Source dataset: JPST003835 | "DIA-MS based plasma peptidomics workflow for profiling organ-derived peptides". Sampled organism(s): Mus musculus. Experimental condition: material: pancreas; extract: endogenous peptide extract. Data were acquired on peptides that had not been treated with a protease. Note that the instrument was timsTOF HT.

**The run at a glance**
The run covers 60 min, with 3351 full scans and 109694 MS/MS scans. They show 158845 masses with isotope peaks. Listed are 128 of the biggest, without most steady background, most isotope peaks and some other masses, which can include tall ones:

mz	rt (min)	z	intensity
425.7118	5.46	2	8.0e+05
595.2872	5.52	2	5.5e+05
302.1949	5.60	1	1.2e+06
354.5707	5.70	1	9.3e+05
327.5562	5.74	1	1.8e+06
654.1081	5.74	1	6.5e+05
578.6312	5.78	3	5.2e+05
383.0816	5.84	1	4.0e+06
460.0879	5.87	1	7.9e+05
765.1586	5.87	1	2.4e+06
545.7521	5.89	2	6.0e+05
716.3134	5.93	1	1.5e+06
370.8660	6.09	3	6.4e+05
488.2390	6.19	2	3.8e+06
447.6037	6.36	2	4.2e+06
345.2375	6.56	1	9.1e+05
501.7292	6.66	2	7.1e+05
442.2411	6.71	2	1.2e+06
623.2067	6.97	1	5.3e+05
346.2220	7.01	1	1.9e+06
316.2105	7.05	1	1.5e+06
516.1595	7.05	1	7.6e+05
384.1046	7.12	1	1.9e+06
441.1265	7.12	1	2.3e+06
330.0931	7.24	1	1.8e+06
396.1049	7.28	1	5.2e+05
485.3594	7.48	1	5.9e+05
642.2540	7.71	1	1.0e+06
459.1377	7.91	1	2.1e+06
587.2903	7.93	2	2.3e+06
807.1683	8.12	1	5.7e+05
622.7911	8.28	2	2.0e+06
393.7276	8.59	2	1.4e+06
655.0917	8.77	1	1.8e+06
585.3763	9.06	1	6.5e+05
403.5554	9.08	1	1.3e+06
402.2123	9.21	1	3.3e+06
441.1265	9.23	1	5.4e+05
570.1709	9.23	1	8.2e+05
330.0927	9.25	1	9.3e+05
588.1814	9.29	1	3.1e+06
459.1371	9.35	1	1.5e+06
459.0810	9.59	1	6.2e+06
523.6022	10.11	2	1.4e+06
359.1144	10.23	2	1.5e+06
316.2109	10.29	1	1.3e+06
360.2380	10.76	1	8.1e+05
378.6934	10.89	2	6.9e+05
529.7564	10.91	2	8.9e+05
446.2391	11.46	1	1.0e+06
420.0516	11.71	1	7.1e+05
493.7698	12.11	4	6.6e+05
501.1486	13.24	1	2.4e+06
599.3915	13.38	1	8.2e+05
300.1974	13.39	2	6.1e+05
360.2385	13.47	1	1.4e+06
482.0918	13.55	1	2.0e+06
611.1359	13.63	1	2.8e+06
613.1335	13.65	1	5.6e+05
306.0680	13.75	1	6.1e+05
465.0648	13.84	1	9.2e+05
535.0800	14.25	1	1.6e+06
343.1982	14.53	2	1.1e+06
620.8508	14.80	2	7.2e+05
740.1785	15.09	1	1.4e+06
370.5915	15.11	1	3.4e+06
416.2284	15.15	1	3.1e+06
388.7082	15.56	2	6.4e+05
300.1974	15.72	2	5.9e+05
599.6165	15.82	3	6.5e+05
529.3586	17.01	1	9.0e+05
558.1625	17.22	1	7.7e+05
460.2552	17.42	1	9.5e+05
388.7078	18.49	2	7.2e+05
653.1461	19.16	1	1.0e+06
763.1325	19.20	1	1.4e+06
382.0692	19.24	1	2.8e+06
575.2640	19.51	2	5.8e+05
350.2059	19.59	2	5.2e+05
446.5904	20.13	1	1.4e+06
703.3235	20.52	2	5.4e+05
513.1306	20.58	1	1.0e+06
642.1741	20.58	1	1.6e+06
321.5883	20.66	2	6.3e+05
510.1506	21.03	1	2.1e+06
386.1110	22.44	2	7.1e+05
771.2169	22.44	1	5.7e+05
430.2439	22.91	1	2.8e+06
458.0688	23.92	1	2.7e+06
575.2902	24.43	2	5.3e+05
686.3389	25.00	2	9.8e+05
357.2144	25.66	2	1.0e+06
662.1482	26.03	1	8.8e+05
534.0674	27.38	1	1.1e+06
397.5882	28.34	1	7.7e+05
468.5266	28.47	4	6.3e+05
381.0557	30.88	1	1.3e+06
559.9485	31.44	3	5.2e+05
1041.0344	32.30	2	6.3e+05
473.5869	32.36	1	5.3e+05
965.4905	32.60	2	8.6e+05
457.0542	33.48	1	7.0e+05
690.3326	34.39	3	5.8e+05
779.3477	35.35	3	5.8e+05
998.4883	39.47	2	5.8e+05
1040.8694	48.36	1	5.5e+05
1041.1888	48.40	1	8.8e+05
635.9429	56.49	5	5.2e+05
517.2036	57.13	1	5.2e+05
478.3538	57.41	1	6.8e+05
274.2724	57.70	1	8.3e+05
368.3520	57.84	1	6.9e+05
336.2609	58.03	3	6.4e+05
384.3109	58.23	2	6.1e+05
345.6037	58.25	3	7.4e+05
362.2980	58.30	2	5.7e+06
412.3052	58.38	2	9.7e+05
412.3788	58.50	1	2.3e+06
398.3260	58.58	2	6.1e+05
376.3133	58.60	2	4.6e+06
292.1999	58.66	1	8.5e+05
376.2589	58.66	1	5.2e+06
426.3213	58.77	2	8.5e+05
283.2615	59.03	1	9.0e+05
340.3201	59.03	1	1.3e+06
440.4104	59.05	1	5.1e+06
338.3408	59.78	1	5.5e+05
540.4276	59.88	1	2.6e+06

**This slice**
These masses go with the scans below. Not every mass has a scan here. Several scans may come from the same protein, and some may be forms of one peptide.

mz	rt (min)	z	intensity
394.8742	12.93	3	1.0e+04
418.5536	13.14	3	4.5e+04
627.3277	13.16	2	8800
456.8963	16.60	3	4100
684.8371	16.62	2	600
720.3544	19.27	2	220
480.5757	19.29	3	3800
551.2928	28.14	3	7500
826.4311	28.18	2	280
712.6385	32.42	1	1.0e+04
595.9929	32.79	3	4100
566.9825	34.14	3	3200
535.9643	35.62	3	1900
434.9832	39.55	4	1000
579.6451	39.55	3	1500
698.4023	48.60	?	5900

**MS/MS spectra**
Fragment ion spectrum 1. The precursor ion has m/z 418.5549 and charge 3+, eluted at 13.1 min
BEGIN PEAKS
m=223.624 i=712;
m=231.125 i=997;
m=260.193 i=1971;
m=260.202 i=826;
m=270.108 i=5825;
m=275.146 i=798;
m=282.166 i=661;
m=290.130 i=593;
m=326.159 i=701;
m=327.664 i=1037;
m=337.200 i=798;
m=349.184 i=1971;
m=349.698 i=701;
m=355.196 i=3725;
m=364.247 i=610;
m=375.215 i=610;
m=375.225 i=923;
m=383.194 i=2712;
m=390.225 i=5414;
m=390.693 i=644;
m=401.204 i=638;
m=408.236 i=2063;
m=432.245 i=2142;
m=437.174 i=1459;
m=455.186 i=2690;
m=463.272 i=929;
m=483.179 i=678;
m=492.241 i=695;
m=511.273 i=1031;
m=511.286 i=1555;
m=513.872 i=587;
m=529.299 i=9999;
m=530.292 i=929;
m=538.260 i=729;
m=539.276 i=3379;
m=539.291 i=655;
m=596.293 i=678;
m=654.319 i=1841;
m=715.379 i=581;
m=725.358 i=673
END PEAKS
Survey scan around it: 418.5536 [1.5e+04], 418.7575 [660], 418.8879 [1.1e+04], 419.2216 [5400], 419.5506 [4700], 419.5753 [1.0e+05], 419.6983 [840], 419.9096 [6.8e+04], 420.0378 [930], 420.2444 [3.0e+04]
Peak labels: 529.299 y5, 270.108 internal PGD, 390.225 b4-H2O, 539.276 b5, 383.194 internal PGDI, 455.186 internal HMW, 432.245 y4, 408.236 b4, 349.184 y6-H2O++, 511.286 y5-H2O, 375.225 y3, 337.200 internal AKH, 492.241 y8++, 725.358 b6, 715.379 y6
Rank 1: AAKHMWPGDIK
Confidence in the match: secure
Other contenders: nothing close

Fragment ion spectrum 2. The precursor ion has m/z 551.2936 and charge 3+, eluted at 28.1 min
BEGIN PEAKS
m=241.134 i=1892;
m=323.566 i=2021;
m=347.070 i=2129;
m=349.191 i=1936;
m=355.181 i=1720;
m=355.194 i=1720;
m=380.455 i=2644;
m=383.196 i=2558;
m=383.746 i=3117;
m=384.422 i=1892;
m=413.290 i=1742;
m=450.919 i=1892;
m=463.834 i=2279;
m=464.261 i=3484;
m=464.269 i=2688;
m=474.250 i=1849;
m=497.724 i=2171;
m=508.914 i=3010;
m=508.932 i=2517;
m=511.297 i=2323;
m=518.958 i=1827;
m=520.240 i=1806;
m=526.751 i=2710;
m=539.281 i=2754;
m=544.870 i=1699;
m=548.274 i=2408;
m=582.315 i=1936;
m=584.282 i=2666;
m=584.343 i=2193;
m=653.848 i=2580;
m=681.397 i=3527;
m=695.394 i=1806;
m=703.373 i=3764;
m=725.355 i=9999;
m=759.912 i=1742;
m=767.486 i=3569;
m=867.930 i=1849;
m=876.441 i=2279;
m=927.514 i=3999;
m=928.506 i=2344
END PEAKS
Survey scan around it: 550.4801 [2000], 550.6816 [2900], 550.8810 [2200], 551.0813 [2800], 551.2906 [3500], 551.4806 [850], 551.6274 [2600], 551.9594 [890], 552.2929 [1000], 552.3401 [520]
Against scan 1, the neutral mass is about 398.22 Da heavier. The peaks in common include scan 1's b5 and b6. Moved by the same mass: that scan's y5 to 927.514 (y9 here).
Peak labels: 725.355 b6, 927.514 y9, 703.373 b13++, 464.261 y9++, 539.281 b5, 653.848 b12++, 383.196 internal PGDI, 497.724 b9++, 759.912 b14++
Rank 1: AAKHMWPGDIKAVLD
Confidence in the match: probable
Other contenders: nothing close

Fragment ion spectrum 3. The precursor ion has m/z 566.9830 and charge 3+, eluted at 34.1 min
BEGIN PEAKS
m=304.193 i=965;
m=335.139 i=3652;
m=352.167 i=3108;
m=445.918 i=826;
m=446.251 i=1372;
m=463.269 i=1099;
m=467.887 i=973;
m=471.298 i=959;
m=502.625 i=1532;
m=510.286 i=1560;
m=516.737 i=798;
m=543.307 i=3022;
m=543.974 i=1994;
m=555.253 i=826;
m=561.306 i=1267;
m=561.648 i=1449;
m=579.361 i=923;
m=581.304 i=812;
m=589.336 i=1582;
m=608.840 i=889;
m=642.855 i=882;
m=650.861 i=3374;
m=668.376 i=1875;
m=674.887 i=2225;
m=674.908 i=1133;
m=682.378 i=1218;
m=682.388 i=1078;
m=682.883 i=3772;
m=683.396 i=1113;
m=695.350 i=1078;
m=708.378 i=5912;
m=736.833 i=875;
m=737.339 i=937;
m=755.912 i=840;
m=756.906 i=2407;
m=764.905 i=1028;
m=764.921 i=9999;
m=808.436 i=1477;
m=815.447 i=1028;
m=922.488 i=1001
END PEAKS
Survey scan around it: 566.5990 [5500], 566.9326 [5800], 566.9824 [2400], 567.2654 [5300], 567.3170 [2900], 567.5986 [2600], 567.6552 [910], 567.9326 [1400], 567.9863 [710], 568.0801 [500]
Peak labels: 764.921 y12++, 708.378 y11++, 650.861 y10++, 352.167 y2, 543.307 y13+++, 510.286 b5-NH3, 808.436 y6, 446.251 b8++, 561.306 p-NH3+++, 695.350 y5, 922.488 y7, 755.912 y12-H2O++, 581.304 y4
Rank 1: AVLDKLHNLNTKWF
Confidence in the match: secure
Other contenders: nothing close

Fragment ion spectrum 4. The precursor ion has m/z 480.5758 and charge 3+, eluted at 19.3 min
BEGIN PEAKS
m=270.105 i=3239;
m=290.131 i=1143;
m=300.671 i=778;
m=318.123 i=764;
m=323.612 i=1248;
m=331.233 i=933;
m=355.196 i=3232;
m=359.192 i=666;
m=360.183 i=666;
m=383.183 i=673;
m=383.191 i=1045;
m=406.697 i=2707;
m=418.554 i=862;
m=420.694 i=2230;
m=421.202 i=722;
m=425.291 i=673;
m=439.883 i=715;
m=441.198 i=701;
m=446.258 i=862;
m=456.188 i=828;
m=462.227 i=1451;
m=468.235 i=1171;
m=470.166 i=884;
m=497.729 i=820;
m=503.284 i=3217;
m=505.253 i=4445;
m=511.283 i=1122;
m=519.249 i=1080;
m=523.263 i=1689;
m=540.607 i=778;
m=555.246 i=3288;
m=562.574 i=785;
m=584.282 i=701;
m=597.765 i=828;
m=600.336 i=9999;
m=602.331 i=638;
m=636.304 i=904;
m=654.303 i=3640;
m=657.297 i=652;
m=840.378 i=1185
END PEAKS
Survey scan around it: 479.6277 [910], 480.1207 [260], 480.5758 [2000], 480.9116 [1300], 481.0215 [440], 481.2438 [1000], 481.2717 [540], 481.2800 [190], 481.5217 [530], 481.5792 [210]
Peak labels: 600.336 y6, 505.253 b5-H2O, 654.303 b6, 555.246 b10++, 503.284 y5, 420.694 b7++, 523.263 b5, 840.378 b7, 468.235 internal AKHM, 511.283 internal PGDIK, 519.249 y9-NH3++, 383.191 internal PGDI, 331.233 y3, 636.304 b6-H2O, 418.554 y11+++, 446.258 y4, 456.188 internal WPGD, 497.729 b9++, 300.671 y6++
Rank 1: DAAKHMWPGDIKA
Confidence in the match: secure
Other contenders: nothing close

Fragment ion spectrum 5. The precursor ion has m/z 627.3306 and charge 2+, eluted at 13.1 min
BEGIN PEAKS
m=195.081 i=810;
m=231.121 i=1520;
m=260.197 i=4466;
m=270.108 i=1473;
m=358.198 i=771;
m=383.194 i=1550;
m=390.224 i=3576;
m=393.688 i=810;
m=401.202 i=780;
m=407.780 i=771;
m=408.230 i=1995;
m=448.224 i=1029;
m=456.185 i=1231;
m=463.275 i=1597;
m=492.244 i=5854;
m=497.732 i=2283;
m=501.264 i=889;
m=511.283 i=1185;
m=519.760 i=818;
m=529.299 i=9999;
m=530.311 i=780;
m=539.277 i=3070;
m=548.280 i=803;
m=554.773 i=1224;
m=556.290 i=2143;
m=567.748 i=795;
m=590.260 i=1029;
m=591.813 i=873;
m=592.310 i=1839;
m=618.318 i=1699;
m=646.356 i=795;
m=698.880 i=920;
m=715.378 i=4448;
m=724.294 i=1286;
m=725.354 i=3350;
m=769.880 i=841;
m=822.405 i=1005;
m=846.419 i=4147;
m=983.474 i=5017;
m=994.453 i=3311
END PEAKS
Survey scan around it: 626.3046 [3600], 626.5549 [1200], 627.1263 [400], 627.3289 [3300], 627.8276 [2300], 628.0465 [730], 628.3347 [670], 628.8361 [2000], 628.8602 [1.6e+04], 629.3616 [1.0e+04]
The same neutral mass as scan 1, in a different charge state and at about the same time. Recurring here: that scan's b4, b5, b6, y5, y6 and y8++.
Peak labels: 529.299 y5, 492.244 y8++, 983.474 y8, 260.197 y2, 715.378 y6, 846.419 y7, 390.224 b4-H2O, 725.354 b6, 994.453 b9, 539.277 b5, 497.732 b9++, 556.290 y9++, 408.230 b4, 618.318 p-H2O++, 383.194 internal PGDI, 270.108 internal PGD, 456.185 internal WPGD, 511.283 y5-H2O, 822.405 b7, 591.813 y10++
Rank 1: AAKHMWPGDIK
Confidence in the match: secure
Other contenders: nothing close

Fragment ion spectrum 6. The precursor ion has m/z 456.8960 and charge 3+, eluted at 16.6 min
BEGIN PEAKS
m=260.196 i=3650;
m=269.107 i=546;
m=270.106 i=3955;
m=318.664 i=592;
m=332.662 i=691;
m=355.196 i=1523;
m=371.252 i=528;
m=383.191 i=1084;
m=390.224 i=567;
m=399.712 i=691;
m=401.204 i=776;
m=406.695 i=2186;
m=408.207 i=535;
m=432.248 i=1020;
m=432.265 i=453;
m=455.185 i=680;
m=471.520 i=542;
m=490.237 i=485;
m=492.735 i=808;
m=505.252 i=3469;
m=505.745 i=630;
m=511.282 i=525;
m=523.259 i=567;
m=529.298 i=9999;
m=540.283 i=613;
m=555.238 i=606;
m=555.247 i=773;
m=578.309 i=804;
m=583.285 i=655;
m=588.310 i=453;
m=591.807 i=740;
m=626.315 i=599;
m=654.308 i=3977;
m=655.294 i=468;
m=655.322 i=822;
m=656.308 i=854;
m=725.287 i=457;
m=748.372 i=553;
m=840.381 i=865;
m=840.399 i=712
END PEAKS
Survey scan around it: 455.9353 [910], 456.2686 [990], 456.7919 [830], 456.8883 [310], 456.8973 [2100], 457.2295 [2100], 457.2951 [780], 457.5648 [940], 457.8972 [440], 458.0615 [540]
Relative to scan 4, this peptide measures about 71.04 Da lighter. Recurring here: that scan's b5, b6, b7 and b10++. Shifted by that mass: scan 4's y3 to 260.196 (y2 here), y5 to 432.248 (y4 here), y6 to 529.298 (y5 here).
Peak labels: 529.298 y5, 654.308 b6, 270.106 internal PGD, 260.196 y2, 505.252 b5-H2O, 383.191 internal PGDI, 432.248 y4, 840.381 b7, 555.247 b10++, 591.807 y10++, 455.185 internal HMW, 583.285 y10-NH3++, 523.259 b5, 269.107 internal HM, 511.282 y5-H2O
Rank 1: DAAKHMWPGDIK
Confidence in the match: secure
Other contenders: nothing close

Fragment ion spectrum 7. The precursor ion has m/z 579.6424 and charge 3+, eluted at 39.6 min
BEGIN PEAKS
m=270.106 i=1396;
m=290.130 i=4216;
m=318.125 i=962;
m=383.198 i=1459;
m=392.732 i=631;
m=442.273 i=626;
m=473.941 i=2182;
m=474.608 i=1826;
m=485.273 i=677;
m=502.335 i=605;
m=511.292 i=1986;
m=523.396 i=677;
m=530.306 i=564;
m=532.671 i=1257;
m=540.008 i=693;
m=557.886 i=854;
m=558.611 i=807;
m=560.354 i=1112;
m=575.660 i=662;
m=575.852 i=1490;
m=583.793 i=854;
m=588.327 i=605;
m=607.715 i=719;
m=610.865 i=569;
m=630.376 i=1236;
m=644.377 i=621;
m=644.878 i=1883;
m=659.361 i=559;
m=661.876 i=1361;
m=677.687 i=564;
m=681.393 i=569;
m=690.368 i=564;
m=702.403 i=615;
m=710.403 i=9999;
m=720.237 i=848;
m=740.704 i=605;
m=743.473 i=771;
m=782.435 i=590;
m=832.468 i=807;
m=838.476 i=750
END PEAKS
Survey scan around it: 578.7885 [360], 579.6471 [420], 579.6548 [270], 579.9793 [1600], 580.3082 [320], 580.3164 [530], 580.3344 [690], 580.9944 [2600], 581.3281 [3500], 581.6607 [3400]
Peak labels: 710.403 y13++, 290.130 a2, 511.292 y4, 575.852 y10++, 383.198 y3, 270.106 internal PGD, 661.876 y12++, 318.125 b2, 838.476 y7
Rank 1: MWPGDIKAVLDKLHN
Confidence in the match: probable
Other contenders: nothing close

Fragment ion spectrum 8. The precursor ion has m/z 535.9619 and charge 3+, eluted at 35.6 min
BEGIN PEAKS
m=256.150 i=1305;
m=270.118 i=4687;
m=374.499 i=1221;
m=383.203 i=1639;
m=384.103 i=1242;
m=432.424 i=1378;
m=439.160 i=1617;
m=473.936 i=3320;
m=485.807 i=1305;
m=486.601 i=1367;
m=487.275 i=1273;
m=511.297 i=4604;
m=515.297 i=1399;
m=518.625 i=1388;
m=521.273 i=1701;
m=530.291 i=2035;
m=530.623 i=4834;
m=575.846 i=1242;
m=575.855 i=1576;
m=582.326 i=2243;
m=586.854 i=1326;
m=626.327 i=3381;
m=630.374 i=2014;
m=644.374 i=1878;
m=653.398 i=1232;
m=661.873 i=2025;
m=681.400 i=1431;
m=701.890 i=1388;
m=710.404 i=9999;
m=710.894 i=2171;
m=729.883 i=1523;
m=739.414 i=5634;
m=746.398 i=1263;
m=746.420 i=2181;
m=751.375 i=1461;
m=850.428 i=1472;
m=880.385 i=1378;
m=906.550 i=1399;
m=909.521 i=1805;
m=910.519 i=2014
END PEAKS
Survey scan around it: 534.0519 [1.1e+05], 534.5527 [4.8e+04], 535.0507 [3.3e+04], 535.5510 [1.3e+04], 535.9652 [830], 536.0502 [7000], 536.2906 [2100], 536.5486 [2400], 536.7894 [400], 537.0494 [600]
Compared with scan 7, the neutral mass is about 131.04 Da lighter. Shared peaks include scan 7's y3, y4, y10++, y12++ and y13++.
Peak labels: 710.404 y13++, 739.414 y6, 270.118 y2, 511.297 y4, 626.327 y5, 473.936 y13+++, 582.326 internal PGDIKA, 530.291 p-NH3+++, 661.873 y12++, 910.519 y8 13C, 909.521 y8, 383.203 y3, 575.855 y10++, 751.375 b7-NH3, 701.890 y13-NH3++, 256.150 y4++
Rank 1: WPGDIKAVLDKLHN
Confidence in the match: secure
Other contenders: nothing close

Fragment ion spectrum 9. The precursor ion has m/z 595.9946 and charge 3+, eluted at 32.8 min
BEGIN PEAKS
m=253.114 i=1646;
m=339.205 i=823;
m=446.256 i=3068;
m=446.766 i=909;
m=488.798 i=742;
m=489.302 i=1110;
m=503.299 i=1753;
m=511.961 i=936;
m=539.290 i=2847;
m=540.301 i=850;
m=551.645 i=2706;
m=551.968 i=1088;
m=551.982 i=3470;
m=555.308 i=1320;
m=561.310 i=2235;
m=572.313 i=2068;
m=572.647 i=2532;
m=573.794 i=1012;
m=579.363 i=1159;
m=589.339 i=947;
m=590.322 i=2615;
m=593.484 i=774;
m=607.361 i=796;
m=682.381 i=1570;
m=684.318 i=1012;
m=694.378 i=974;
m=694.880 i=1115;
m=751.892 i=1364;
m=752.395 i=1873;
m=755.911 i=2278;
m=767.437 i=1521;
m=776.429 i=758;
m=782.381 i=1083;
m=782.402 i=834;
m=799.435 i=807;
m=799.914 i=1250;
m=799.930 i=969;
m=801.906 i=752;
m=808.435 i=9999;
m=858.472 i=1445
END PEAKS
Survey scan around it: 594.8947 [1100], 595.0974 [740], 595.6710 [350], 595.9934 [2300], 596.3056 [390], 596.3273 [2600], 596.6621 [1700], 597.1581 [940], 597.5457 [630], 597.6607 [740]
Relative to scan 3, this peptide measures about 87.03 Da heavier. The peaks in common include that scan's b8++. Moved by the same mass, divided by the ion's charge: scan 3's y5 to 782.381 (y6 here), y10++ to 694.378 (y11++ here), y11++ to 751.892 (y12++ here), y12++ to 808.435 (y13++ here), y13+++ to 572.313 (y14+++ here).
Peak labels: 808.435 y13++, 446.256 b8++, 539.290 y13+++, 590.322 p-NH3+++, 572.647 y14+++ 13C, 572.313 y14+++, 752.395 y12++ 13C, 253.114 y2, 767.437 b13++, 751.892 y12++, 799.914 y13-NH3++, 694.880 y11++ 13C, 782.381 y6, 573.794 y9++, 694.378 y11++, 799.930 y13-H2O++ 13C, 799.435 y13-H2O++
Rank 1: AVLDKLHNLNTKWFS
Confidence in the match: secure
Other contenders: nothing close

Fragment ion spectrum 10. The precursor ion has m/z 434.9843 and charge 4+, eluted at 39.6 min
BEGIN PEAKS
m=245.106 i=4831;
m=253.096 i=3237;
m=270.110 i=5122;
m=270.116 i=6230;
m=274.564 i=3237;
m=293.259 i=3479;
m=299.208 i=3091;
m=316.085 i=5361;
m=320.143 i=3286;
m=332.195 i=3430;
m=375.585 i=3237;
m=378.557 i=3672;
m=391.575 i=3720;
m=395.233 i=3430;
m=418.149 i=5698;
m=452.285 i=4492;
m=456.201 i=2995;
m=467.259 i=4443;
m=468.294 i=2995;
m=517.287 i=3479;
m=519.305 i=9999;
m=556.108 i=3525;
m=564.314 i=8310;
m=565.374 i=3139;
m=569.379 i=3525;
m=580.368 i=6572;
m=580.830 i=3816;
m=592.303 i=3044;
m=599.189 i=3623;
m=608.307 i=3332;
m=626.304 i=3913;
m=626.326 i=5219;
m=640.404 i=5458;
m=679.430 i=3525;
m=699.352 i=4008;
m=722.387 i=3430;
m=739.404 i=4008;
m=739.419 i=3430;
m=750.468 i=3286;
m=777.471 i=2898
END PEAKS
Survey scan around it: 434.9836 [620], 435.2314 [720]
Against scan 8, this peptide measures about 131.04 Da heavier. Recurring here: scan 8's y2, y5 and y6.
Peak labels: 519.305 y9++, 270.116 y2, 626.326 y5, 270.110 internal PGD, 739.404 y6, 722.387 y6-NH3, 608.307 y5-H2O, 253.096 y2-NH3, 299.208 internal KAV
Rank 1: MWPGDIKAVLDKLHN
Confidence in the match: probable
Other contenders: nothing close

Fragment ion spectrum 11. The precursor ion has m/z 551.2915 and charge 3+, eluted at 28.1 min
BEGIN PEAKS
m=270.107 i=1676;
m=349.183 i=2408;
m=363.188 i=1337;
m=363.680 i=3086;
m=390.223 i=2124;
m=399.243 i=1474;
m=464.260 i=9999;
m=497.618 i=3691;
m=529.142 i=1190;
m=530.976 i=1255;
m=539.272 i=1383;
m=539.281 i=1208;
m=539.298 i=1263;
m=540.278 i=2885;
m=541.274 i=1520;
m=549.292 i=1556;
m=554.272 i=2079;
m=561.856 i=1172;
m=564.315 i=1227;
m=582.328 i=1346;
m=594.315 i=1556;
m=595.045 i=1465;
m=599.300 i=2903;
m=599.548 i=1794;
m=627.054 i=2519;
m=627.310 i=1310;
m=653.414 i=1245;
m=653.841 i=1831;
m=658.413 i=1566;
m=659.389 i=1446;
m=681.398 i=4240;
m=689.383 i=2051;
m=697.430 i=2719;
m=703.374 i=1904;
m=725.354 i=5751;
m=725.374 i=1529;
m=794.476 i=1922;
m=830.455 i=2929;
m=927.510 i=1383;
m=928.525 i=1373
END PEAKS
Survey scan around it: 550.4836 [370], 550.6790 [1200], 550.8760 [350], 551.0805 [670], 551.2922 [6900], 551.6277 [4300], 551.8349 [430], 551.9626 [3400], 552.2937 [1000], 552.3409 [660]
Same precursor as scan 2 and at about the same time. Recurring here: that scan's b5, b6, b12++, b13++, y9 and y9++.
Peak labels: 464.260 y9++, 725.354 b6, 830.455 y8, 390.223 b4-H2O, 554.272 b10++, 703.374 b13++, 653.841 b12++, 270.107 internal PGD, 658.413 y6, 539.272 b5, 927.510 y9, 582.328 internal PGDIKA
Rank 1: AAKHMWPGDIKAVLD
Confidence in the match: secure
Other contenders: nothing close

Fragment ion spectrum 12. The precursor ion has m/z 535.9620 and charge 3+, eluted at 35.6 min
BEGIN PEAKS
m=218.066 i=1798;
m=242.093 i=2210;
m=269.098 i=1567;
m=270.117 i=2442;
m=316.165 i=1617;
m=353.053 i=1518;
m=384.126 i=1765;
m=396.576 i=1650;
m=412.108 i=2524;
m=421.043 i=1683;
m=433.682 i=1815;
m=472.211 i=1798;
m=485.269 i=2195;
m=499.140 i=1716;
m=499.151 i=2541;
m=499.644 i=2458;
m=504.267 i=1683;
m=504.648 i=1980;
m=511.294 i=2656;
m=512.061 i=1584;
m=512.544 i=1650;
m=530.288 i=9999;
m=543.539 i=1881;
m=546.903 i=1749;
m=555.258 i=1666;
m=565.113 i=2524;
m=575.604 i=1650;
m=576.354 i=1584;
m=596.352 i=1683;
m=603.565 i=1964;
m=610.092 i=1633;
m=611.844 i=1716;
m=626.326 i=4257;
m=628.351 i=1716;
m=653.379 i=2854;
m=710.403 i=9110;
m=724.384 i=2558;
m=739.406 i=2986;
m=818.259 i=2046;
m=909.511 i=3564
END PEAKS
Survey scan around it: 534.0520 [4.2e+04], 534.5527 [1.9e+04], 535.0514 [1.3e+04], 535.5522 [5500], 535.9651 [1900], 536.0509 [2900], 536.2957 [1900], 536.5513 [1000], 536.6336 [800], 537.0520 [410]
The same precursor as scan 8 and at about the same time. Shared peaks include that scan's y2, y4, y5, y6, y8 and y13++.
Peak labels: 530.288 p-NH3+++, 710.403 y13++, 626.326 y5, 909.511 y8, 739.406 y6, 511.294 y4, 270.117 y2
Rank 1: WPGDIKAVLDKLHN
Confidence in the match: probable
Other contenders: nothing close

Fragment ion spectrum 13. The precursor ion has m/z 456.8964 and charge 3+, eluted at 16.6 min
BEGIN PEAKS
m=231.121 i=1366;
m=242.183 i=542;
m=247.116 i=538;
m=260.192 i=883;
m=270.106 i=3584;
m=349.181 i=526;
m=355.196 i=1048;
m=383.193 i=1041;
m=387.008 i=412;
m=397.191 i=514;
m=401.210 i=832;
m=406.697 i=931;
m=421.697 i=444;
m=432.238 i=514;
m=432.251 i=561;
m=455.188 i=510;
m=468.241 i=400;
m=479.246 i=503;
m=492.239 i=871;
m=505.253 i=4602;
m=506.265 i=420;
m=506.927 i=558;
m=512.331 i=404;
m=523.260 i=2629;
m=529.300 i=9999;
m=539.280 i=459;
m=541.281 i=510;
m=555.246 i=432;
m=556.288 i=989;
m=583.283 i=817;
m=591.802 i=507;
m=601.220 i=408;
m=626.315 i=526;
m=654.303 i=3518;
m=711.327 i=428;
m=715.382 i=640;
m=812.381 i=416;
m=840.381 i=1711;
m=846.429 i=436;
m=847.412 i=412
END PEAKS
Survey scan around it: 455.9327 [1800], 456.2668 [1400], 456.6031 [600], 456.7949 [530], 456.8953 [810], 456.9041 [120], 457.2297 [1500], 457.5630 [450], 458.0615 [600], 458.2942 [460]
Same precursor as scan 6 and at about the same time. Recurring here: that scan's b5, b6, b7, b10++, y2, y4, y5 and y10++.
Peak labels: 529.300 y5, 505.253 b5-H2O, 270.106 internal PGD, 654.303 b6, 523.260 b5, 840.381 b7, 383.193 internal PGDI, 556.288 y9++, 260.192 y2, 492.239 y8++, 583.283 internal KHMW, 715.382 y6, 432.251 y4, 349.181 y6-H2O++, 455.188 internal HMW, 591.802 y10++, 846.429 y7, 555.246 b10++, 812.381 a7, 468.241 internal AKHM
Rank 1: DAAKHMWPGDIK
Confidence in the match: secure
Other contenders: nothing close

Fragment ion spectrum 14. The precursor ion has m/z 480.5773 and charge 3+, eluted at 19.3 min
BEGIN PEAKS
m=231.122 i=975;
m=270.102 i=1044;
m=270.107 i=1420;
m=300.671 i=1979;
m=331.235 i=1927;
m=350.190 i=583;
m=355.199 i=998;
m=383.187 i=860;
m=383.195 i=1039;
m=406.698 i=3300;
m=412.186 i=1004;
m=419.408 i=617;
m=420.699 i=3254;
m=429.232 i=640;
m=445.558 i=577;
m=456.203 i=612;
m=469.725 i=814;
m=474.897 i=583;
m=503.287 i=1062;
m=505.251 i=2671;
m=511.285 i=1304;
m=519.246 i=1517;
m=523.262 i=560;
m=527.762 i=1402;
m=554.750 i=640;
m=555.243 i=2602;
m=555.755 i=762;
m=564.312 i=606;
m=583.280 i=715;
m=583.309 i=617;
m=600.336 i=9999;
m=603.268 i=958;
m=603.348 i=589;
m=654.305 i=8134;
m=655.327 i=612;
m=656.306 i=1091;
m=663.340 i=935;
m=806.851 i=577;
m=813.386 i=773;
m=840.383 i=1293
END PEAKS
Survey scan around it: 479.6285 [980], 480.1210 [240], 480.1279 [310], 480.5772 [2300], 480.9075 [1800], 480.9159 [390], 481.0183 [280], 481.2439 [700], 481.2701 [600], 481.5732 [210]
Same precursor as scan 4 and at about the same time. Shared peaks include scan 4's b6, b7, b7++, b10++, y3, y5, y6 and y6++.
Peak labels: 600.336 y6, 654.305 b6, 420.699 b7++, 505.251 b5-H2O, 555.243 b10++, 300.671 y6++, 331.235 y3, 519.246 y9-NH3++, 270.107 internal PGD, 527.762 y9++, 511.285 internal PGDIK, 840.383 b7, 503.287 y5, 383.195 internal PGDI, 412.186 b7-NH3++, 603.268 b11-NH3++, 583.280 internal KHMW, 429.232 y4-NH3, 583.309 y6-NH3, 474.897 p-NH3+++, 523.262 b5
Rank 1: DAAKHMWPGDIKA
Confidence in the match: secure
Other contenders: nothing close

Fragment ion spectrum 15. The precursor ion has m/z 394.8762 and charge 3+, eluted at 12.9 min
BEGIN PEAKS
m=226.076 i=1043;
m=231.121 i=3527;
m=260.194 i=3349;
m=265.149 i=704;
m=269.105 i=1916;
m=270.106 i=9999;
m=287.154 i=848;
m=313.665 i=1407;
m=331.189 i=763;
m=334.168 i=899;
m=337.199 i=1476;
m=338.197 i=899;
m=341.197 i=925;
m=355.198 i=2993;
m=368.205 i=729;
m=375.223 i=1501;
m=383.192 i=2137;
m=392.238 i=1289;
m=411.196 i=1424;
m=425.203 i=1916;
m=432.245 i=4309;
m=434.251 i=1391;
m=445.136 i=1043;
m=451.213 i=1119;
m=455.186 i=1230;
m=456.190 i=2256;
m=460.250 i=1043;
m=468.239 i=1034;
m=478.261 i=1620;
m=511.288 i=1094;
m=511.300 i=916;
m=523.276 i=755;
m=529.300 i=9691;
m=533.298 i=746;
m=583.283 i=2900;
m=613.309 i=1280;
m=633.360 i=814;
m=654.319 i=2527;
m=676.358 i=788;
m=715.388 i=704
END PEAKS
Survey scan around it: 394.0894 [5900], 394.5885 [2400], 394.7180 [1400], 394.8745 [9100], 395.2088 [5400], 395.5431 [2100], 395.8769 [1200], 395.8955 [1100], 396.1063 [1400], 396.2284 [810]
Compared with scan 1, the neutral mass is about 71.04 Da lighter. The peaks in common include scan 1's y3, y4, y5 and y6. Shifted by that mass: scan 1's b4 to 337.199 (b3 here), b5 to 468.239 (b4 here), b6 to 654.319 (b5 here).
Peak labels: 529.300 y5, 432.245 y4, 260.194 y2, 583.283 internal KHMW, 654.319 b5, 456.190 internal WPGD, 383.192 internal PGDI, 375.223 y3, 337.199 b3, 455.186 internal HMW, 451.213 b4-NH3, 511.288 y5-H2O, 468.239 b4, 265.149 y5++, 715.388 y6
Rank 1: AKHMWPGDIK
Confidence in the match: secure
Other contenders: nothing close

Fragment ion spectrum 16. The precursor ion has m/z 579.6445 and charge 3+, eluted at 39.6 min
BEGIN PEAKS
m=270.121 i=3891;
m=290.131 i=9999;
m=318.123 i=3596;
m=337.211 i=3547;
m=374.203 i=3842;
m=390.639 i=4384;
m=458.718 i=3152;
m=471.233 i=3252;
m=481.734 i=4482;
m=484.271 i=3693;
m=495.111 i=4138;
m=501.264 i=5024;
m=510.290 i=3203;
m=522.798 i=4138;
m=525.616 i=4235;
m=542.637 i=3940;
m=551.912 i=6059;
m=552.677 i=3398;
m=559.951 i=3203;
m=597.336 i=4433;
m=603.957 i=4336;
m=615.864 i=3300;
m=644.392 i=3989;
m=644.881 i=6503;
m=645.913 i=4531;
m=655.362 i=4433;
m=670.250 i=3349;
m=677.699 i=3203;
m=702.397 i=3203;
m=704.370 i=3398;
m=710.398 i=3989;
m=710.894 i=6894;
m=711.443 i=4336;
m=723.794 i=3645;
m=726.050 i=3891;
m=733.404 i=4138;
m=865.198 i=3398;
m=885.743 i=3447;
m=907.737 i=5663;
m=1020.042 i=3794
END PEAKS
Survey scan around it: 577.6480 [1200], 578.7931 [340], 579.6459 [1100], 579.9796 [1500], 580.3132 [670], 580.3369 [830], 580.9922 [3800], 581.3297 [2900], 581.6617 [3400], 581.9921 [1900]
Peak labels: 290.131 a2, 710.894 y13++ 13C, 710.398 y13++, 270.121 y2, 318.123 b2
Rank 1: MWPGDIKAVLDKLHN
Confidence in the match: uncertain
Other contenders: nothing close

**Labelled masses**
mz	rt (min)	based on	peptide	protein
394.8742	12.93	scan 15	AKHMWPGDIK	Amy2a5
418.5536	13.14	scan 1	AAKHMWPGDIK	Amy2a5
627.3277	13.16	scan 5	AAKHMWPGDIK	Amy2a5
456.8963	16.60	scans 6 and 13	DAAKHMWPGDIK	Amy2a5
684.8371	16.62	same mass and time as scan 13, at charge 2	DAAKHMWPGDIK	Amy2a5
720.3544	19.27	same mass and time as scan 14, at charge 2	DAAKHMWPGDIKA	Amy2a5
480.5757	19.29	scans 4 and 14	DAAKHMWPGDIKA	Amy2a5
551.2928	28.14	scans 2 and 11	AAKHMWPGDIKAVLD	Amy2a5
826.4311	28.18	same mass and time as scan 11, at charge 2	AAKHMWPGDIKAVLD	Amy2a5
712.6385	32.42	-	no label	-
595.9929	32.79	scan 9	AVLDKLHNLNTKWFS	Amy2a5
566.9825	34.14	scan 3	AVLDKLHNLNTKWF	Amy2a5
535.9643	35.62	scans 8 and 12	WPGDIKAVLDKLHN	Amy2a5
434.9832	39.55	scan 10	MWPGDIKAVLDKLHN	Amy2a5
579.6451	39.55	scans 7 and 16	MWPGDIKAVLDKLHN	Amy2a5
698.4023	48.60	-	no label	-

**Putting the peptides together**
- Scans 1, 2, 3, 4, 5, 6, 7, 8, 9, 10, 11, 12, 13, 14 and 15: 9 peptides of Pancreatic alpha-amylase 2a5 (Amy2a5, P00688). These scans cover residues 209-235 of its 508 residues. Scan 16 may belong here too.